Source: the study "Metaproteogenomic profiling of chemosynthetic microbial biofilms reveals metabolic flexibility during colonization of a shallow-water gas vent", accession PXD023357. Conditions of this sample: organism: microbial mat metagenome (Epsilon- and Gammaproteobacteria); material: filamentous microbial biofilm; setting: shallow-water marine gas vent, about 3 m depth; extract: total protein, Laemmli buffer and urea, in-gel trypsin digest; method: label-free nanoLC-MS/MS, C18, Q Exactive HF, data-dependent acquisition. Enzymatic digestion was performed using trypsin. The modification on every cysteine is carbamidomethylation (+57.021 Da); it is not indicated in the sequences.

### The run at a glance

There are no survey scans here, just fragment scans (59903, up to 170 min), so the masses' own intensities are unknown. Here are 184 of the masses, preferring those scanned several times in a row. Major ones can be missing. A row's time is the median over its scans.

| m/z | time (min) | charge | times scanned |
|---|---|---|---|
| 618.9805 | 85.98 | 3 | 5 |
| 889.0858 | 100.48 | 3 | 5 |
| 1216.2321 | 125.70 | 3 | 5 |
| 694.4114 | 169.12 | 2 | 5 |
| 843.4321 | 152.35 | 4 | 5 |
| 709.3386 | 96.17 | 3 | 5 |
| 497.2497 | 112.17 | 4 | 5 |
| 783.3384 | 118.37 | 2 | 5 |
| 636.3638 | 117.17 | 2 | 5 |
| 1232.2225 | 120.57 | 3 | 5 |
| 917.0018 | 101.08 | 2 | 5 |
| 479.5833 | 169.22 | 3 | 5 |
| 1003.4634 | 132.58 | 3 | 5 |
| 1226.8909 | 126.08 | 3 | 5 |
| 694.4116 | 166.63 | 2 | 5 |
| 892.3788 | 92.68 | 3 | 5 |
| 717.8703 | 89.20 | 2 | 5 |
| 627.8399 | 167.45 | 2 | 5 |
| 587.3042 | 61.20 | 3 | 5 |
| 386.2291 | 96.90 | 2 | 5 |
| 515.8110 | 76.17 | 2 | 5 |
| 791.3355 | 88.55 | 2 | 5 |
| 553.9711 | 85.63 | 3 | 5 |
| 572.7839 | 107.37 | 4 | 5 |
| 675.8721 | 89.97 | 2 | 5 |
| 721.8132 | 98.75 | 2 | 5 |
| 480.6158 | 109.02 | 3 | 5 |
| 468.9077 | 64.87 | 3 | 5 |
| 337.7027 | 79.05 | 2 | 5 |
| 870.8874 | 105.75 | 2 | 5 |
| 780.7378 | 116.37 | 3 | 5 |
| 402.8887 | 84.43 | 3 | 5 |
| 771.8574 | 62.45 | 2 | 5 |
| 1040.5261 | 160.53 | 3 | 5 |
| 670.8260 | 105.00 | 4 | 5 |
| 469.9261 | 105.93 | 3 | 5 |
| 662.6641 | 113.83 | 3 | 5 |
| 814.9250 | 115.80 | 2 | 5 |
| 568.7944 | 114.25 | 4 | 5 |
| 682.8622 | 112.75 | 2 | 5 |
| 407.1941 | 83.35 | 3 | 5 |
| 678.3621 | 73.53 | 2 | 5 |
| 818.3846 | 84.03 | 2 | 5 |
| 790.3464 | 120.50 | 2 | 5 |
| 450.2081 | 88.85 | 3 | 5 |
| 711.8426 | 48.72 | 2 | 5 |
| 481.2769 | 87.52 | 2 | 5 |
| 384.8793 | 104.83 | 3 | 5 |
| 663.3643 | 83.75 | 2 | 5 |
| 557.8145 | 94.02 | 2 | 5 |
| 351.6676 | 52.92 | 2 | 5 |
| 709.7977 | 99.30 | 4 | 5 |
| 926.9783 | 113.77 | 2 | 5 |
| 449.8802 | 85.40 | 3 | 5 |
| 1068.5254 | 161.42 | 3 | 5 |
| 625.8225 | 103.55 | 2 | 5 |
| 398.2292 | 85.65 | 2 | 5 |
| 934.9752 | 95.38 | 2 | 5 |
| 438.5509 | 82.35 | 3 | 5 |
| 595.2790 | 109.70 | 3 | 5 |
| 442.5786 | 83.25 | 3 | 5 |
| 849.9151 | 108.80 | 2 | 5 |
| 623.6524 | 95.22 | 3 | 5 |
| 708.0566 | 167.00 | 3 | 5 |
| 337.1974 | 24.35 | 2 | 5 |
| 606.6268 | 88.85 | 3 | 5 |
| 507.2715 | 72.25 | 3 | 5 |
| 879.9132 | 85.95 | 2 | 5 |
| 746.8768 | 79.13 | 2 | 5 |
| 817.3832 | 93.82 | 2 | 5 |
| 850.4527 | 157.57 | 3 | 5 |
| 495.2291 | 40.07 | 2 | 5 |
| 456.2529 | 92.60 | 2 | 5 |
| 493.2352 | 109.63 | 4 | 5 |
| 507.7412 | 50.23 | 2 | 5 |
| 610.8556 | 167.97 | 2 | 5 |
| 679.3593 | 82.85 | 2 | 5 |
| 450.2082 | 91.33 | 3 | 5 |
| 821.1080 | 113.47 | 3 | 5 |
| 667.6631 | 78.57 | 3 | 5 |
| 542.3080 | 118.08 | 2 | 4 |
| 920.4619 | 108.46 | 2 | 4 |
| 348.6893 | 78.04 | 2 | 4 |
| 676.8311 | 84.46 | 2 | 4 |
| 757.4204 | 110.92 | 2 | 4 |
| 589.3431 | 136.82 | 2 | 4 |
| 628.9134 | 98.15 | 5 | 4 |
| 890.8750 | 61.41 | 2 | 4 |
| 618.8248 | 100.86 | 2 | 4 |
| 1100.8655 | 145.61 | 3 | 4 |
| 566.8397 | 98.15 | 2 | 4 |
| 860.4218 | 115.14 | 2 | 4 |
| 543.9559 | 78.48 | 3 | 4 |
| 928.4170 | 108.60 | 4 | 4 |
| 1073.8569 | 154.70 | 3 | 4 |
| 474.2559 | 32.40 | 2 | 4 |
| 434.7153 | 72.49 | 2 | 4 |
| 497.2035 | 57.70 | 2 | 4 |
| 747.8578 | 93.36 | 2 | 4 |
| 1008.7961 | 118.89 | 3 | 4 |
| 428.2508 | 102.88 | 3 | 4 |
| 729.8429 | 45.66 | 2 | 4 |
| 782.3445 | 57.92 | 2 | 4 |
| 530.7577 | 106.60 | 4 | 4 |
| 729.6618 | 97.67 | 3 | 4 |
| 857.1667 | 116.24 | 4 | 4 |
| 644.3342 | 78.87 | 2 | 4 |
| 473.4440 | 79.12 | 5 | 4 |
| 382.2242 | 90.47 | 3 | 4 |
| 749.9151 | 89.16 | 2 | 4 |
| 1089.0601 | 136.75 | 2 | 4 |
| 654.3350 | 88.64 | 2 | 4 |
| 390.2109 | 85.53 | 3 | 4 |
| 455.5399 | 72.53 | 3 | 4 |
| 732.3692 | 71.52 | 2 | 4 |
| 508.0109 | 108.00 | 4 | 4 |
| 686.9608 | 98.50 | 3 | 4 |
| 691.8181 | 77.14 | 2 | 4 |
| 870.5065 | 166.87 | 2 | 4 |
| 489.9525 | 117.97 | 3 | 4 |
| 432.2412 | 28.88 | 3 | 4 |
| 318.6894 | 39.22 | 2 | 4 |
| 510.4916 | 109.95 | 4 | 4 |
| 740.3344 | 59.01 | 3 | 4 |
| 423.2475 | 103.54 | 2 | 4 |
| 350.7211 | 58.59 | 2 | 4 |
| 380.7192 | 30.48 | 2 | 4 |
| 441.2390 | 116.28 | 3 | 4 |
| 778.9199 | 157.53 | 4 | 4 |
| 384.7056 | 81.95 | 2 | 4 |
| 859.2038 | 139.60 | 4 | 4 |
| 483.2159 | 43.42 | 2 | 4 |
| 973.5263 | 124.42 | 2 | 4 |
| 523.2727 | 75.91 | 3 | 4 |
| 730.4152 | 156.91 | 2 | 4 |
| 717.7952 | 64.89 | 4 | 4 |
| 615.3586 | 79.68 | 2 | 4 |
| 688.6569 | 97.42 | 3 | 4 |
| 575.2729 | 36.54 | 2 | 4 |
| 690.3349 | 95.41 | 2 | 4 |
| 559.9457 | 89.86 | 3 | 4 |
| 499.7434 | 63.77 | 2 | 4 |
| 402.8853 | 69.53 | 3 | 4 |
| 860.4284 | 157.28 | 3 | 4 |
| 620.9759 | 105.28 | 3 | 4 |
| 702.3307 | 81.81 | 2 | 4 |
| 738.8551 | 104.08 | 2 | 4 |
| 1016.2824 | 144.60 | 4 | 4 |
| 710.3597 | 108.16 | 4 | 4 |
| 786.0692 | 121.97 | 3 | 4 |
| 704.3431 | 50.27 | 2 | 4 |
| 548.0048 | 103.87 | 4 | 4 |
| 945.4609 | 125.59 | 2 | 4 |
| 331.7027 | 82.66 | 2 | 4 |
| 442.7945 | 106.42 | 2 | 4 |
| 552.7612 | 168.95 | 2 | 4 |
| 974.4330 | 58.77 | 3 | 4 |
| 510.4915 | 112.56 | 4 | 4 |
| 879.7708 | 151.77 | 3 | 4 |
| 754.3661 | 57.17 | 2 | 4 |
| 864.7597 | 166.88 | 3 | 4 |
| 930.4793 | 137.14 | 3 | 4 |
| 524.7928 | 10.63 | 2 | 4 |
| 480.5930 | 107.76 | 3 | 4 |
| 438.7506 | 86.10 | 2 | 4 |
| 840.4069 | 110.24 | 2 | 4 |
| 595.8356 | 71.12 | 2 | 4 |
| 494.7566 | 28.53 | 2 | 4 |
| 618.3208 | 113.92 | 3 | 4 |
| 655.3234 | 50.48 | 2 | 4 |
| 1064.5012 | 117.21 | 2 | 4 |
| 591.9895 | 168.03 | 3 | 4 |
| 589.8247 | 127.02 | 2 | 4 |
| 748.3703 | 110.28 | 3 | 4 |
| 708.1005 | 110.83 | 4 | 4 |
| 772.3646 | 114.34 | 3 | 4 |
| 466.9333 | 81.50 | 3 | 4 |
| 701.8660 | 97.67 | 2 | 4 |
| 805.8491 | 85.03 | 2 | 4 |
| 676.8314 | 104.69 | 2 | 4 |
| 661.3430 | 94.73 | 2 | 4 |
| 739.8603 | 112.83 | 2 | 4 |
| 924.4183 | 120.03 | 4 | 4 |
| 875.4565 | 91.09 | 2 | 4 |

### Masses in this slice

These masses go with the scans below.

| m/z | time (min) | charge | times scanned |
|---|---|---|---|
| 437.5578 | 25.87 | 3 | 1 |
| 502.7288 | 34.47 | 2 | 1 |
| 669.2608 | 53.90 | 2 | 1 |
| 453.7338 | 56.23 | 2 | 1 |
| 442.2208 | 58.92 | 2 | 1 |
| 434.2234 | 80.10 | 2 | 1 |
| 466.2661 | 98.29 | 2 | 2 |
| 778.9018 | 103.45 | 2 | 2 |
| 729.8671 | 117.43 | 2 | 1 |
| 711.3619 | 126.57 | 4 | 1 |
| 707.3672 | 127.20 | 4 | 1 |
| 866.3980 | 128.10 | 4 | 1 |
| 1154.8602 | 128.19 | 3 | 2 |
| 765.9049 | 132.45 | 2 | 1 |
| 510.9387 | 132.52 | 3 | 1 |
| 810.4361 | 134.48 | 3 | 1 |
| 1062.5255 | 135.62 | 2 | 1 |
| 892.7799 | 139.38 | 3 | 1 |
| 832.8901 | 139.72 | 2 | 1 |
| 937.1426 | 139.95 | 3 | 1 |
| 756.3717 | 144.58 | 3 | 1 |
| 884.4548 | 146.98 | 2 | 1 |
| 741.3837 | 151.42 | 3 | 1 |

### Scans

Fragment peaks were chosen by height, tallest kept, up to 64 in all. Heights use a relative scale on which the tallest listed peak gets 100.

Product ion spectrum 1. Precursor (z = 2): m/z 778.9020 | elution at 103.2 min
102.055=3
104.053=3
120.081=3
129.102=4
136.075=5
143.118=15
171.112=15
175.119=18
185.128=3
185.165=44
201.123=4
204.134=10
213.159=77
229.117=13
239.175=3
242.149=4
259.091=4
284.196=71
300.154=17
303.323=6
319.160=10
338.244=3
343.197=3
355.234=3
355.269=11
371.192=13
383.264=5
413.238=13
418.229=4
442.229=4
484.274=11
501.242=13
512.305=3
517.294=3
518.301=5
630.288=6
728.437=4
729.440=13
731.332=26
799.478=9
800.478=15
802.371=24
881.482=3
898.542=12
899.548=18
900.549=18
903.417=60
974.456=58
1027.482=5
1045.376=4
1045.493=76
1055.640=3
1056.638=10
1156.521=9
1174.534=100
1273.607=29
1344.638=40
ID: VLAVEAATATEYYR
Certainty: 99%
Peak identities: 102.055 [E immonium], 136.075 [Y immonium], 143.118 [internal-AV-CO], 171.112 [internal-AV], 175.119 [y(1)], 185.128 [internal-LA], 185.165 [a(2)], 201.123 [internal-VE-CO], 213.159 [b(2)], 229.117 [internal-VE], 284.196 [b(3)], 300.154 [internal-AVE], 355.269 [a(4)], 383.264 [b(4)], 413.238 [internal-LAVE], 501.242 [y(3)], 512.305 [b(5)], 630.288 [y(4)], 731.332 [y(5)], 802.371 [y(6)], 903.417 [y(7)], 974.456 [y(8)], 1027.482 [y(9)-H2O], 1045.493 [y(9)], 1156.521 [y(10)-H2O], 1174.534 [y(10)], 1273.607 [y(11)], 1344.638 [y(12)]
Probable co-eluting peptide: AAVEEGVVAGGGVALVR (2+), giving 242.149 [b(3)], 371.192 [b(4)], 728.437 [y(8)], 799.478 [y(9)], 898.542 [y(10)]

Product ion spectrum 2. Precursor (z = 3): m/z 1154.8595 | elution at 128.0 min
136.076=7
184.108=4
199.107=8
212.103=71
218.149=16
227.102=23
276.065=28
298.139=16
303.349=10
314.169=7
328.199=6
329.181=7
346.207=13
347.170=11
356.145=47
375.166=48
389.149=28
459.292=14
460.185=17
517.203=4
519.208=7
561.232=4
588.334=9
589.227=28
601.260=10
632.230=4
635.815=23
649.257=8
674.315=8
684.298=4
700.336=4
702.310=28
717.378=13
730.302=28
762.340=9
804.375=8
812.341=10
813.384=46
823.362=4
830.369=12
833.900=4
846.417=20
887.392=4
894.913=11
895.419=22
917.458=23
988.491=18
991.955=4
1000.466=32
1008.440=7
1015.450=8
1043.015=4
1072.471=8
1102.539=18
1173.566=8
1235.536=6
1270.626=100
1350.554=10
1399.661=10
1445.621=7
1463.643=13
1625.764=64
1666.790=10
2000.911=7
ID: not identified

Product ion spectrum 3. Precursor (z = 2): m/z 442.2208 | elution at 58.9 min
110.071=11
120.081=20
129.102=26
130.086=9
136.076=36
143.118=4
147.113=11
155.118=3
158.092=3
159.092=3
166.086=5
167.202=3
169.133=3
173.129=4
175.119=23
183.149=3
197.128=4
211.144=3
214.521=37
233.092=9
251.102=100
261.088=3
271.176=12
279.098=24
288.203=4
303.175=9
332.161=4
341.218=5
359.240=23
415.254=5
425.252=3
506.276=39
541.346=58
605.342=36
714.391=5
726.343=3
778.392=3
ID: DYVM[Oxidation]ALR
Certainty: 99%
Peak identities: 136.076 [Y immonium], 158.092 [y(1)-NH3], 175.119 [y(1)], 251.102 [a(2)], 261.088 [b(2)-H2O], 271.176 [y(2)-NH3], 279.098 [b(2)], 288.203 [y(2)], 303.175 [y(5)²⁺], 332.161 [internal-M[Oxidation]AL], 359.240 [y(3)], 506.276 [y(4)], 541.346 [y(5)-CH4SO], 605.342 [y(5)]

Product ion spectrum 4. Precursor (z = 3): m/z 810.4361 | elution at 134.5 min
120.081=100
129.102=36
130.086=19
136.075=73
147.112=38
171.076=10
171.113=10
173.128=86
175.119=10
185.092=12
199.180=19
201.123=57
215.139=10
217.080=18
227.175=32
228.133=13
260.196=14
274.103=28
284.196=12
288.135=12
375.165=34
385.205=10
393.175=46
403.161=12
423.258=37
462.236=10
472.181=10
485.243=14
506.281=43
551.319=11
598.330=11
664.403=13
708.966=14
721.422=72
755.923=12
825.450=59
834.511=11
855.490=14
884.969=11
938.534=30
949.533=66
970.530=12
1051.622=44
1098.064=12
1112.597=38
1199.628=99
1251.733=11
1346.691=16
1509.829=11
ID: SLTTSAVMQSGNSILLGGIISHNK with an M+1 precursor
Certainty: 90%
Peak identities: 129.102 [y(1)-H2O], 130.086 [y(1)-NH3], 147.112 [y(1)], 173.128 [a(2)], 201.123 [b(2)], 228.133 [internal-LGG], 284.196 [internal-LLG], 385.205 [b(4)-H2O], 485.243 [y(4)], 598.330 [y(5)], 825.450 [y(8)], 884.969 [y(17)²⁺], 938.534 [y(9)], 1051.622 [y(10)], 1251.733 [y(12)], 1509.829 [y(15)]

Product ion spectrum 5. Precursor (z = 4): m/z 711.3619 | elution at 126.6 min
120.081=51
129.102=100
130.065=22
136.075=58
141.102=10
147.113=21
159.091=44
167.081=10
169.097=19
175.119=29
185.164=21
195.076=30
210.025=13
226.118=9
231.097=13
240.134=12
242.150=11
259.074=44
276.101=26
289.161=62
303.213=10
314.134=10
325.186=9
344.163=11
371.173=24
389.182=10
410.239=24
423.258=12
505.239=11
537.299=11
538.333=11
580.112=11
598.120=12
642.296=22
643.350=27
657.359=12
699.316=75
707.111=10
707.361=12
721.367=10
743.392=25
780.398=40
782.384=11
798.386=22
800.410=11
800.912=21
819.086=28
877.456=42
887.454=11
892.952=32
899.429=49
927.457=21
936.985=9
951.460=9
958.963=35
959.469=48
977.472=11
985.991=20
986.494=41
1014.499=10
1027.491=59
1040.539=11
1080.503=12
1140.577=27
ID: QM[Oxidation]IPALQKPSYANMIIQTVGHTDNR
Certainty: 99%
Peak identities: 136.075 [Y immonium], 141.102 [internal-PA-CO], 169.097 [internal-PA], 175.119 [y(1)], 242.150 [internal-LQ], 259.074 [b(2)-NH3], 276.101 [b(2)], 289.161 [y(2)], 325.186 [b(3)-CH4SO], 371.173 [b(3)-H2O], 389.182 [b(3)], 410.239 [internal-PALQ], 505.239 [y(4)], 538.333 [internal-PALQK], 642.296 [y(5)], 699.316 [y(6)], 707.111 [parent-NH3⁴⁺], 707.361 [parent-NH3⁴⁺ M+1], 721.367 [b(13)-NH3²⁺], 780.398 [b(7)-H2O], 798.386 [y(7)], 899.429 [y(8)], 958.963 [y(17)²⁺], 959.469 [y(17)²⁺ M+1], 1027.491 [y(9)], 1140.577 [y(10)]

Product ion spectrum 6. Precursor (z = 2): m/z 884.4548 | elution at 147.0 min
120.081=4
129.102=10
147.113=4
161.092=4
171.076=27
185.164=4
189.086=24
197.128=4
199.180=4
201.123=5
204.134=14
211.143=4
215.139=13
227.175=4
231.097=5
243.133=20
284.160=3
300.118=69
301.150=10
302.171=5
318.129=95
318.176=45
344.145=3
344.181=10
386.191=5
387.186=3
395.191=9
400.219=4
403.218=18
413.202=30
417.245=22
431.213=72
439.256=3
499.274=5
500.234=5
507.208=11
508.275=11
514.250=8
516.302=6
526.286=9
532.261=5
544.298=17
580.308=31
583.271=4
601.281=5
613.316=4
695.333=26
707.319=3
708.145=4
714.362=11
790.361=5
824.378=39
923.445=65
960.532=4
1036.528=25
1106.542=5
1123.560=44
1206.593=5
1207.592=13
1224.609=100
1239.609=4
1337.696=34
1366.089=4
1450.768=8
ID: no reliable match

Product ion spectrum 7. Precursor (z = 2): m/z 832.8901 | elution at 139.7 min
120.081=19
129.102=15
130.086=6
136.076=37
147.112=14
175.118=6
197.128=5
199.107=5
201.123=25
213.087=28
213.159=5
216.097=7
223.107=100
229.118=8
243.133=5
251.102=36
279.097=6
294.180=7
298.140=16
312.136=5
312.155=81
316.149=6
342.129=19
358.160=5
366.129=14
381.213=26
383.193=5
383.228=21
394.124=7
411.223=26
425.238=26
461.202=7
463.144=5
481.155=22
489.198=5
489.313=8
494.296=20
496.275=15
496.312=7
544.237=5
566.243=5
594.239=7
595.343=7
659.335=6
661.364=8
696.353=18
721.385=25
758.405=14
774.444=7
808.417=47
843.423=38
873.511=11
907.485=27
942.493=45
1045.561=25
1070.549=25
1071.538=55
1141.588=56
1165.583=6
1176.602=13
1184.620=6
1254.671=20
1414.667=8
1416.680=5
ID: SYDDLEVFSDISFK
Certainty: 99%
Peak identities: 120.081 [F immonium], 129.102 [y(1)-H2O], 130.086 [y(1)-NH3], 136.076 [Y immonium], 147.112 [y(1)], 201.123 [internal-IS], 223.107 [a(2)], 229.118 [internal-DL], 243.133 [internal-LE], 251.102 [b(2)], 279.097 [internal-YD], 294.180 [y(2)], 298.140 [internal-SDI-H2O], 316.149 [internal-SDI], 358.160 [internal-DLE], 366.129 [b(3)], 381.213 [y(3)], 394.124 [internal-YDD], 463.144 [b(4)-H2O], 481.155 [b(4)], 494.296 [y(4)], 566.243 [a(5)], 594.239 [b(5)], 696.353 [y(6)], 843.423 [y(7)], 942.493 [y(8)], 1071.538 [y(9)], 1184.620 [y(10)], 1414.667 [y(12)]

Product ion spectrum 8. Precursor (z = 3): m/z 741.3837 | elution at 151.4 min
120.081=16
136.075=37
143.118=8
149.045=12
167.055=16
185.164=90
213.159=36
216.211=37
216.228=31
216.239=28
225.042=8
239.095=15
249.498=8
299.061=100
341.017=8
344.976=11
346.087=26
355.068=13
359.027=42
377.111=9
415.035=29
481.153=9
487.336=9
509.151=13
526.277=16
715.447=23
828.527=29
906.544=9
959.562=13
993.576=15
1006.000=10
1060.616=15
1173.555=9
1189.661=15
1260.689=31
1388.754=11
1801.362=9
ID: LVDDDYIQAETMILDALKR
Certainty: 99%
Peak identities: 136.075 [Y immonium], 185.164 [a(2)], 213.159 [b(2)], 346.087 [internal-DDD], 487.336 [y(4)], 509.151 [internal-DDDY], 715.447 [y(6)], 828.527 [y(7)], 959.562 [y(8)], 1060.616 [y(9)], 1189.661 [y(10)], 1260.689 [y(11)], 1388.754 [y(12)]

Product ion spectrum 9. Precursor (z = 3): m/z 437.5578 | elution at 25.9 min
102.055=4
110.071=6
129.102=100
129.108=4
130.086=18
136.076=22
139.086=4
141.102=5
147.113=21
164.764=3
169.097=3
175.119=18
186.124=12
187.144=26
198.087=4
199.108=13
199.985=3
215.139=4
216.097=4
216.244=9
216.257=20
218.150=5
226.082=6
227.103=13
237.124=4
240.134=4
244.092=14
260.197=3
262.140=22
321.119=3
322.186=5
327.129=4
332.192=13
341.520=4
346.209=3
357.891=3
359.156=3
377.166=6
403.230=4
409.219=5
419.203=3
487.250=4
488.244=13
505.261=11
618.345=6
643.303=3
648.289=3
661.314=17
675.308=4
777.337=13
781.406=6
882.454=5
ID: GKNETYLKDDK
Certainty: 99%
Peak identities: 102.055 [E immonium], 129.102 [y(1)-H2O], 130.086 [y(1)-NH3], 136.076 [Y immonium], 147.113 [y(1)], 169.097 [b(2)-NH3], 186.124 [b(2)], 262.140 [y(2)], 359.156 [y(3)-H2O], 377.166 [y(3)], 487.250 [y(4)-H2O], 505.261 [y(4)], 618.345 [y(5)], 675.308 [b(6)-H2O], 781.406 [y(6)], 882.454 [y(7)]

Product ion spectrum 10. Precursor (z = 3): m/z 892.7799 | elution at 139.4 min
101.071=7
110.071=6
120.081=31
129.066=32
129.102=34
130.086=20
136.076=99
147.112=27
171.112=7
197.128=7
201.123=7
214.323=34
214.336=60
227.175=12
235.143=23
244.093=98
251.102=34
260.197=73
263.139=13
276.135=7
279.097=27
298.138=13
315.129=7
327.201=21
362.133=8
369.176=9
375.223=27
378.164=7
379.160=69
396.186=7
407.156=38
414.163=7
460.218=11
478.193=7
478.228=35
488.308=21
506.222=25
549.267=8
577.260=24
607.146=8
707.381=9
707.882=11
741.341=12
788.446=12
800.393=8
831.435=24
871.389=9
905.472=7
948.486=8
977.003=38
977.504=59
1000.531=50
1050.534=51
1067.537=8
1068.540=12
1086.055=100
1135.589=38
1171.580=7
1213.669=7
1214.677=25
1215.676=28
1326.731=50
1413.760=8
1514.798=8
ID: GADYVAFGSFFASPTKP[Oxidation]DSNIIDLK
Certainty: 35%
Next best: GADYVAFGSFFASP[Oxidation]TKPDSNIIDLK (35%); other (30%)
Peak identities under the best match: 101.071 [a(2)], 120.081 [F immonium], 129.066 [b(2)], 129.102 [y(1)-H2O], 130.086 [y(1)-NH3], 136.076 [Y immonium], 147.112 [y(1)], 171.112 [internal-VA], 227.175 [internal-II], 235.143 [internal-YV-CO], 244.093 [b(3)], 251.102 [internal-DY-CO], 260.197 [y(2)], 263.139 [internal-YV], 276.135 [internal-AFG], 279.097 [internal-DY], 327.201 [internal-PTK], 375.223 [y(3)], 378.164 [internal-DYV], 379.160 [a(4)], 407.156 [b(4)], 478.228 [a(5)], 488.308 [y(4)], 506.222 [b(5)], 549.267 [a(6)], 577.260 [b(6)], 831.435 [y(15)²⁺], 948.486 [y(17)²⁺], 977.003 [y(18)²⁺], 977.504 [y(18)²⁺ M+1], 1050.534 [y(19)²⁺], 1086.055 [y(20)²⁺], 1135.589 [y(21)²⁺], 1514.798 [y(14)]

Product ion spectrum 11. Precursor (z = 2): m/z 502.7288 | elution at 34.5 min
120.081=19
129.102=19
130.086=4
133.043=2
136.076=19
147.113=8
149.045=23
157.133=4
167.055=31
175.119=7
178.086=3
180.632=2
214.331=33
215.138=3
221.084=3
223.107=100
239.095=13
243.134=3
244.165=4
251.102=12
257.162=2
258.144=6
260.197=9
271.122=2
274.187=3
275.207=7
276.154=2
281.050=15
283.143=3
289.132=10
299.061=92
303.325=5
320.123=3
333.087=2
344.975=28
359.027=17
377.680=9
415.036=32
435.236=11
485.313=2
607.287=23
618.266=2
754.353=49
ID: SYFGDCKK
Certainty: 95%
Peak identities: 120.081 [F immonium], 129.102 [y(1)-H2O], 130.086 [y(1)-NH3], 133.043 [C(cam) immonium], 136.076 [Y immonium], 147.113 [y(1)], 223.107 [a(2)], 251.102 [b(2)], 275.207 [y(2)], 289.132 [internal-CK], 320.123 [internal-FGD], 333.087 [internal-GDC], 377.680 [y(6)²⁺], 435.236 [y(3)], 607.287 [y(5)], 754.353 [y(6)]

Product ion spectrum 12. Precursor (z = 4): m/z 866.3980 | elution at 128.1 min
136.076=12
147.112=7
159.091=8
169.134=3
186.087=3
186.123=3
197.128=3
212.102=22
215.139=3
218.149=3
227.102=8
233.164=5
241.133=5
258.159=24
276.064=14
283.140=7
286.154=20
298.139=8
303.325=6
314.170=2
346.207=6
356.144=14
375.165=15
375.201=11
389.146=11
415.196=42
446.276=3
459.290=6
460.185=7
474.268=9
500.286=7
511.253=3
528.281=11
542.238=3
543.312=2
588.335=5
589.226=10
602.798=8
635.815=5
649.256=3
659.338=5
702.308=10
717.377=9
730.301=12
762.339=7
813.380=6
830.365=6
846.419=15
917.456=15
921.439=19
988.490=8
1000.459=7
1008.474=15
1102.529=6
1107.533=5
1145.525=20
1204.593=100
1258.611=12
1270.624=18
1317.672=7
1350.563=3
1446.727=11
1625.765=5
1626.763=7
ID: unassigned

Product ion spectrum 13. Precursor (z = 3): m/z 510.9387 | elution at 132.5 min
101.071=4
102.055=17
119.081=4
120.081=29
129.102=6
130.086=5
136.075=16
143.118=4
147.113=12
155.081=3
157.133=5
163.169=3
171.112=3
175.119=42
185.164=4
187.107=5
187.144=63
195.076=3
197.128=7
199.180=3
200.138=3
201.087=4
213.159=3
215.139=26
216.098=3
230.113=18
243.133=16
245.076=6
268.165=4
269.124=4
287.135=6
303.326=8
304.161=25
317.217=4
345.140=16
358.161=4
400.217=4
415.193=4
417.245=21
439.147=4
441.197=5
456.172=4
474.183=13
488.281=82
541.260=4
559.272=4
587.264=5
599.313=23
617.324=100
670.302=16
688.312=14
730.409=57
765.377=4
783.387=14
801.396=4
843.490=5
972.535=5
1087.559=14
ID: TITQDELLEAIER
Certainty: 99%
Peak identities: 101.071 [Q immonium], 102.055 [E immonium], 175.119 [y(1)], 187.144 [a(2)], 197.128 [b(2)-H2O], 201.087 [internal-EA], 215.139 [b(2)], 230.113 [internal-TQ], 243.133 [internal-EL], 245.076 [internal-DE], 287.135 [y(2)-NH3], 304.161 [y(2)], 345.140 [internal-TQD], 358.161 [internal-DEL], 400.217 [y(3)-NH3], 417.245 [y(3)], 474.183 [internal-TQDE], 488.281 [y(4)], 541.260 [b(5)-H2O], 559.272 [b(5)], 599.313 [y(5)-H2O], 617.324 [y(5)], 670.302 [b(6)-H2O], 688.312 [b(6)], 730.409 [y(6)], 783.387 [b(7)-H2O], 801.396 [b(7)], 843.490 [y(7)], 972.535 [y(8)], 1087.559 [y(9)]

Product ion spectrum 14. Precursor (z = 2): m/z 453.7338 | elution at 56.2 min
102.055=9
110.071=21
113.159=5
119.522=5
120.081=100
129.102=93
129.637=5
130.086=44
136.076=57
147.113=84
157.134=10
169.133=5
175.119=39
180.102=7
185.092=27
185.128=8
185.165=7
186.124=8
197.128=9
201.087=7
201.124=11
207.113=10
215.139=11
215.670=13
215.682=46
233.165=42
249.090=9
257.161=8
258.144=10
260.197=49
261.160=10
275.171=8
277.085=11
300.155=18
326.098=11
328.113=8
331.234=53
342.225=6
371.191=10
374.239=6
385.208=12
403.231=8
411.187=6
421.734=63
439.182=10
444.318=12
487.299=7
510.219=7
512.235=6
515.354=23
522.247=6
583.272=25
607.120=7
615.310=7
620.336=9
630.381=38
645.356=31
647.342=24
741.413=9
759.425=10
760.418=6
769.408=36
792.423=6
ID: M[Oxidation]EDALALK
Certainty: 99%
Peak identities: 102.055 [E immonium], 129.102 [y(1)-H2O], 130.086 [y(1)-NH3], 147.113 [y(1)], 249.090 [a(2)], 260.197 [y(2)], 277.085 [b(2)], 300.155 [internal-DAL], 328.113 [b(3)-CH4SO], 331.234 [y(3)], 371.191 [internal-DALA], 421.734 [parent-CH4SO²⁺], 444.318 [y(4)], 512.235 [b(5)-CH4SO], 515.354 [y(5)], 583.272 [b(6)-CH4SO], 630.381 [y(6)], 741.413 [y(7)-H2O], 759.425 [y(7)]

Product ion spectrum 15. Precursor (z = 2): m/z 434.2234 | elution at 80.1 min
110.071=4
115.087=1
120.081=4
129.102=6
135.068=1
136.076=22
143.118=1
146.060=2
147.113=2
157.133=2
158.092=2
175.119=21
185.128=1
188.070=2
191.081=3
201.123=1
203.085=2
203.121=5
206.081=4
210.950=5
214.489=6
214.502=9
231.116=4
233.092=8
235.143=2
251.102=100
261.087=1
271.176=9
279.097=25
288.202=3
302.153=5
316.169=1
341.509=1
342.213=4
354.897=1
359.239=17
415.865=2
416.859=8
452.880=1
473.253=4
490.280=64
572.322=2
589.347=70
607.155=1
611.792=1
Against scan 3, the neutral mass is about 15.99 Da lighter. Shared peaks include that scan's b(2), y(1), y(2) and y(3). Moved by the same mass: scan 3's y(4) to 490.280, y(5) to 589.347.
ID: DYVMALR
Certainty: 98%
Peak identities: 136.076 [Y immonium], 157.133 [internal-AL-CO], 158.092 [y(1)-NH3], 175.119 [y(1)], 185.128 [internal-AL], 203.085 [internal-MA], 203.121 [internal-VM-CO], 231.116 [internal-VM], 251.102 [a(2)], 261.087 [b(2)-H2O], 271.176 [y(2)-NH3], 279.097 [b(2)], 288.202 [y(2)], 302.153 [internal-VMA], 316.169 [internal-MAL], 342.213 [y(3)-NH3], 359.239 [y(3)], 473.253 [y(4)-NH3], 490.280 [y(4)], 572.322 [y(5)-NH3], 589.347 [y(5)]

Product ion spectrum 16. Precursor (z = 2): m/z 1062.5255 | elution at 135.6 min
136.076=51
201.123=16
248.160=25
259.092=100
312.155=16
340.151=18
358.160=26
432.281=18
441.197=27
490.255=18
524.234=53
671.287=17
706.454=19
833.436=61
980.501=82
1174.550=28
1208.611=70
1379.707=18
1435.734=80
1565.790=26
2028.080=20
ID: EEVTTEGGLDIFSNAEALTK
Certainty: 90%
Peak identities: 201.123 [internal-VT], 248.160 [y(2)], 259.092 [b(2)], 340.151 [b(3)-H2O], 358.160 [b(3)], 432.281 [y(4)], 441.197 [b(4)-H2O], 671.287 [b(6)-H2O], 833.436 [y(8)], 980.501 [y(9)], 1208.611 [y(11)], 1435.734 [y(14)]

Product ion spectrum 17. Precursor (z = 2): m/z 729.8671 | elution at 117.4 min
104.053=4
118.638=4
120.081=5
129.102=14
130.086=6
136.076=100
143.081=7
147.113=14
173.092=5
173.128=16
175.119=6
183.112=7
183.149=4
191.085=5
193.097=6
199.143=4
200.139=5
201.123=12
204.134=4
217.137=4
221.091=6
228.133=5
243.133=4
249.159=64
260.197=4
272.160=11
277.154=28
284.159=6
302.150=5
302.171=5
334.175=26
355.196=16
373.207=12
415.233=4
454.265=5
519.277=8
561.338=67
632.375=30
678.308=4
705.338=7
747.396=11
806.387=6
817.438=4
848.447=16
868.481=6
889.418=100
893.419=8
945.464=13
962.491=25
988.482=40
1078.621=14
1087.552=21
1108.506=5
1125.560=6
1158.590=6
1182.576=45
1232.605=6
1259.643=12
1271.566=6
ID: LYGYNTDAPGFLK
Certainty: 99%
Peak identities: 120.081 [F immonium], 129.102 [y(1)-H2O], 130.086 [y(1)-NH3], 136.076 [Y immonium], 147.113 [y(1)], 193.097 [internal-YG-CO], 221.091 [internal-YG], 249.159 [a(2)], 260.197 [y(2)], 277.154 [b(2)], 302.150 [internal-PGF], 334.175 [b(3)], 415.233 [internal-PGFL], 561.338 [y(5)], 632.375 [y(6)], 747.396 [y(7)], 848.447 [y(8)], 945.464 [y(9)-NH3], 962.491 [y(9)], 1125.560 [y(10)], 1182.576 [y(11)]
Probable co-eluting peptide: SITAVVPYYGYAR (2+), giving 175.119 [y(1)], 201.123 [b(2)], 302.171 [b(3)], 373.207 [b(4)], 889.418 [y(7)], 988.482 [y(8)], 1087.552 [y(9)], 1158.590 [y(10)], 1259.643 [y(11)]

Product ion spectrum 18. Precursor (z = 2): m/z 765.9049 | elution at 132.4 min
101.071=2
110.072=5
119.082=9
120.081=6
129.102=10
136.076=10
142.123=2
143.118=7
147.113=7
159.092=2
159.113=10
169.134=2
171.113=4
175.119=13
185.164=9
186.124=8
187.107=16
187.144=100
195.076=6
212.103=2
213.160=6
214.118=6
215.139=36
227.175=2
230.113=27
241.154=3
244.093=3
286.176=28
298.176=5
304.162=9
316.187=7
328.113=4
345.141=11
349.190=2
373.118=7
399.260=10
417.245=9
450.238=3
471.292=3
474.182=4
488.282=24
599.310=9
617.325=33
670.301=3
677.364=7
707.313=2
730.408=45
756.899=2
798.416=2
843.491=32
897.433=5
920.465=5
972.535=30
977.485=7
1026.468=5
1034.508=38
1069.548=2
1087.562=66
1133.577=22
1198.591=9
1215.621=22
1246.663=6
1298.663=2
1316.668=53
Same neutral mass as scan 13, at another charge and at about the same time. Shared peaks include that scan's y(2), y(3), y(4), y(5), y(6), y(7), y(8) and y(9).
ID: TITQDELLEAIER
Certainty: 99%
Peak identities: 101.071 [Q immonium], 175.119 [y(1)], 187.144 [a(2)], 212.103 [internal-TQ-H2O], 215.139 [b(2)], 227.175 [internal-LL], 230.113 [internal-TQ], 244.093 [internal-QD], 298.176 [b(3)-H2O], 304.162 [y(2)], 316.187 [b(3)], 345.141 [internal-TQD], 417.245 [y(3)], 474.182 [internal-TQDE], 488.282 [y(4)], 599.310 [y(5)-H2O], 617.325 [y(5)], 670.301 [b(6)-H2O], 730.408 [y(6)], 756.899 [parent-H2O²⁺], 843.491 [y(7)], 972.535 [y(8)], 1069.548 [y(9)-H2O], 1087.562 [y(9)], 1198.591 [y(10)-NH3], 1215.621 [y(10)], 1298.663 [y(11)-H2O], 1316.668 [y(11)]
Probable co-eluting peptide: SVVIVGGGWGGLTMAK (2+), giving 147.113 [y(1)], 187.107 [b(2)], 286.176 [b(3)], 349.190 [y(3)], 399.260 [b(4)], 450.238 [y(4)], 677.364 [y(7)], 920.465 [y(9)], 977.485 [y(10)], 1034.508 [y(11)], 1133.577 [y(12)], 1246.663 [y(13)]

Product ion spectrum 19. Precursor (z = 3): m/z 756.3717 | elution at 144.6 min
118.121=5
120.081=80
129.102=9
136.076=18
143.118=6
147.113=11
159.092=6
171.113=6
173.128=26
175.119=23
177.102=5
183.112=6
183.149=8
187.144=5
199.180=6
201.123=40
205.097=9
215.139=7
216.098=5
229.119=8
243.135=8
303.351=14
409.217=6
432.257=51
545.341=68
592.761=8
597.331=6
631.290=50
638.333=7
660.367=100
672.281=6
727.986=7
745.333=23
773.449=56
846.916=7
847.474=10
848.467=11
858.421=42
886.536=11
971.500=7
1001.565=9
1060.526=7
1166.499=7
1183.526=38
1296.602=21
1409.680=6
ID: FGGSNIIEIDDLIINPEEEK with a sodium ion in place of a proton (+21.982 Da); the site is not settled
Certainty: 40%
Next best: other (60%)
Peak identities: 120.081 [F immonium], 129.102 [y(1)-H2O], 147.113 [y(1)], 177.102 [a(2)], 205.097 [b(2)], 631.290 [y(5)], 745.333 [y(6)], 858.421 [y(7)], 971.500 [y(8)], 1060.526 [y(19)²⁺], 1166.499 [b(11)-NH3], 1183.526 [b(11)], 1296.602 [b(12)], 1409.680 [b(13)]

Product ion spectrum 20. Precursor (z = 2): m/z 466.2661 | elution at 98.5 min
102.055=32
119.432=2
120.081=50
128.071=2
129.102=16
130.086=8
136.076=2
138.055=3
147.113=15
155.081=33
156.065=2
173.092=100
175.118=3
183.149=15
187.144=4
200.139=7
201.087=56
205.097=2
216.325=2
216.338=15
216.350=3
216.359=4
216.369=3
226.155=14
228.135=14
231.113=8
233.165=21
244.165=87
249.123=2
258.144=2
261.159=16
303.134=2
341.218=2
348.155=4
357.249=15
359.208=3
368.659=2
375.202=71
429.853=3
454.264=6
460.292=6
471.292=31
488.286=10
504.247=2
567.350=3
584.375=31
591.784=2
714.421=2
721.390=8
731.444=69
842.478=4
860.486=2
ID: AEFINLPK
Certainty: 99%
Peak identities: 102.055 [E immonium], 120.081 [F immonium], 129.102 [y(1)-H2O], 130.086 [y(1)-NH3], 147.113 [y(1)], 173.092 [a(2)], 200.139 [internal-IN-CO], 201.087 [b(2)], 226.155 [y(2)-H2O], 228.135 [internal-IN], 233.165 [internal-FI-CO], 244.165 [y(2)], 261.159 [internal-FI], 341.218 [internal-INL], 348.155 [b(3)], 357.249 [y(3)], 375.202 [internal-FIN], 454.264 [y(4)-NH3], 471.292 [y(4)], 488.286 [internal-FINL], 504.247 [internal-EFIN], 567.350 [y(5)-NH3], 584.375 [y(5)], 714.421 [y(6)-NH3], 731.444 [y(6)], 842.478 [y(7)-H2O], 860.486 [y(7)]

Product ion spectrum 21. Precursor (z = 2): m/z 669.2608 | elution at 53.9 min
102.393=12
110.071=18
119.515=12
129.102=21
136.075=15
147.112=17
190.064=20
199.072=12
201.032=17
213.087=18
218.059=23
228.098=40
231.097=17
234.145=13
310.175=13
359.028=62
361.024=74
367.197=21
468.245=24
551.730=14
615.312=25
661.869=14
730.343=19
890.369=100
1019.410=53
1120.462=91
ID: GCTECDFTGYK
Certainty: 99%
Peak identities: 129.102 [y(1)-H2O], 136.075 [Y immonium], 147.112 [y(1)], 190.064 [a(2)], 213.087 [internal-TE-H2O], 218.059 [b(2)], 231.097 [internal-TE], 310.175 [y(2)], 367.197 [y(3)], 468.245 [y(4)], 551.730 [y(9)-H2O²⁺], 615.312 [y(5)], 730.343 [y(6)], 890.369 [y(7)], 1019.410 [y(8)], 1120.462 [y(9)]

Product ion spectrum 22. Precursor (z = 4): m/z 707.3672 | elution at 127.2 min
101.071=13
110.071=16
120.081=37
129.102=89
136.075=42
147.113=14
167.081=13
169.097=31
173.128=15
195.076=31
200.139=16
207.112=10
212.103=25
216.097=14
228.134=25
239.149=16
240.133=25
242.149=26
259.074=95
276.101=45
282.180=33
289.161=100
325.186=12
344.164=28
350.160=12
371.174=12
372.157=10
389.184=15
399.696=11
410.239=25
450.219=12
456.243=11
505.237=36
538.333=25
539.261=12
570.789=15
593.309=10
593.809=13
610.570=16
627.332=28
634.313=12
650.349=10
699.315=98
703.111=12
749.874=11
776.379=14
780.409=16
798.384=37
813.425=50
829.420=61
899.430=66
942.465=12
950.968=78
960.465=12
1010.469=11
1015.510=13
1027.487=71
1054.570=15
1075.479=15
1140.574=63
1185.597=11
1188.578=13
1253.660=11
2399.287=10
Compared with scan 5, this peptide measures about 15.98 Da lighter. Shared peaks include scan 5's y(2), y(4), y(6), y(7), y(8), y(9) and y(10).
ID: QMIPALQKPSYANMIIQTVGHTDNR
Certainty: 90%
Peak identities: 101.071 [a(1)], 110.071 [H immonium], 136.075 [Y immonium], 282.180 [internal-IPA], 289.161 [y(2)], 350.160 [y(6)²⁺], 399.696 [y(7)²⁺], 410.239 [internal-PALQ], 450.219 [y(8)²⁺], 505.237 [y(4)], 538.333 [internal-PALQK], 570.789 [y(10)²⁺], 627.332 [y(11)²⁺], 699.315 [y(6)], 703.111 [parent-NH3⁴⁺], 749.874 [y(13)²⁺], 776.379 [y(14)-H2O²⁺], 798.384 [y(7)], 899.430 [y(8)], 1010.469 [y(9)-NH3], 1027.487 [y(9)], 1140.574 [y(10)], 1253.660 [y(11)]

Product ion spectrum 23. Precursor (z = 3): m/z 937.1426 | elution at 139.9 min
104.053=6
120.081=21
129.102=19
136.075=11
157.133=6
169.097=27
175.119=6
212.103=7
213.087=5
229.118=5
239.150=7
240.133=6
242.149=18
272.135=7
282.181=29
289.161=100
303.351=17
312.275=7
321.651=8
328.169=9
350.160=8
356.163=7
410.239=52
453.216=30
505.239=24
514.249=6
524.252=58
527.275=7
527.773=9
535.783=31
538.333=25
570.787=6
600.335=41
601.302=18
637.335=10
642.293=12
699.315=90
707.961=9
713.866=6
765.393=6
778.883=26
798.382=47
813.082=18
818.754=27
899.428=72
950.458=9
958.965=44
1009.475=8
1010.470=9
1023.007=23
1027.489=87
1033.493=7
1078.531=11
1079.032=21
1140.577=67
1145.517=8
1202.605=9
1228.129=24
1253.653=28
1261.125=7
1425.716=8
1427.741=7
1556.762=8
Against scan 22, the neutral mass is about 17.03 Da lighter. The peaks in common include scan 22's y(6), y(6)²⁺, y(7), y(8), y(9), y(10), y(10)²⁺ and y(11).
ID: [Gln->pyro-Glu]-QMIPALQKPSYANMIIQTVGHTDNR
Certainty: 99%
Peak identities: 104.053 [M immonium], 136.075 [Y immonium], 169.097 [internal-PA], 175.119 [y(1)], 242.149 [internal-LQ], 272.135 [y(2)-NH3], 282.181 [internal-IPA], 289.161 [y(2)], 321.651 [y(5)²⁺], 328.169 [a(3)], 350.160 [y(6)²⁺], 356.163 [b(3)], 410.239 [internal-PALQ], 453.216 [b(4)], 505.239 [y(4)], 514.249 [y(9)²⁺], 524.252 [b(5)], 538.333 [internal-PALQK], 570.787 [y(10)²⁺], 637.335 [b(6)], 642.293 [y(5)], 699.315 [y(6)], 765.393 [b(7)], 778.883 [b(14)²⁺], 798.382 [y(7)], 818.754 [y(22)³⁺], 899.428 [y(8)], 950.458 [y(17)-NH3²⁺], 958.965 [y(17)²⁺], 1009.475 [y(9)-H2O], 1010.470 [y(9)-NH3], 1023.007 [y(18)²⁺], 1027.489 [y(9)], 1078.531 [y(19)-NH3²⁺], 1079.032 [y(19)-NH3²⁺ M+1], 1140.577 [y(10)], 1253.653 [y(11)], 1261.125 [b(23)²⁺], 1425.716 [b(13)], 1556.762 [b(14)]

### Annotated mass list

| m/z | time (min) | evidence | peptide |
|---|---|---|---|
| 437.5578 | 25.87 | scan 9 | GKNETYLKDDK |
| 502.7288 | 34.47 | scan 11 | SYFGDCKK |
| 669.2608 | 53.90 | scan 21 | GCTECDFTGYK |
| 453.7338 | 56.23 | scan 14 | M[Oxidation]EDALALK |
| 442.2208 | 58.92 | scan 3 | DYVM[Oxidation]ALR |
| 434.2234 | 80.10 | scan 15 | DYVMALR |
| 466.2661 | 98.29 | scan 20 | AEFINLPK |
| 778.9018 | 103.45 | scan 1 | VLAVEAATATEYYR |
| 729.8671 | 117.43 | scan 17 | LYGYNTDAPGFLK |
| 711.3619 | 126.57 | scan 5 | QM[Oxidation]IPALQKPSYANMIIQTVGHTDNR |
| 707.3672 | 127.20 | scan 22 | QMIPALQKPSYANMIIQTVGHTDNR |
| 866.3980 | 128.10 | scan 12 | unlabelled |
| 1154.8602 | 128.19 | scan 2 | unlabelled |
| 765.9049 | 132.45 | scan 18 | TITQDELLEAIER |
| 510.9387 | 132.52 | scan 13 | TITQDELLEAIER |
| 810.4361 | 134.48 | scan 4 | SLTTSAVMQSGNSILLGGIISHNK with an M+1 precursor |
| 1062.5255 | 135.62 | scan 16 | EEVTTEGGLDIFSNAEALTK |
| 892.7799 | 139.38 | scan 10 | GADYVAFGSFFASPTKP[Oxidation]DSNIIDLK (only a guess) |
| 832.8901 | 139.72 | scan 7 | SYDDLEVFSDISFK |
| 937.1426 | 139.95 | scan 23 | [Gln->pyro-Glu]-QMIPALQKPSYANMIIQTVGHTDNR |
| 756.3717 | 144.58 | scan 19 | FGGSNIIEIDDLIINPEEEK with a sodium ion in place of a proton (+21.982 Da); the site is not settled (only a guess) |
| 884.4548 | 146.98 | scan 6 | unlabelled |
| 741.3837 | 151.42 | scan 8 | LVDDDYIQAETMILDALKR |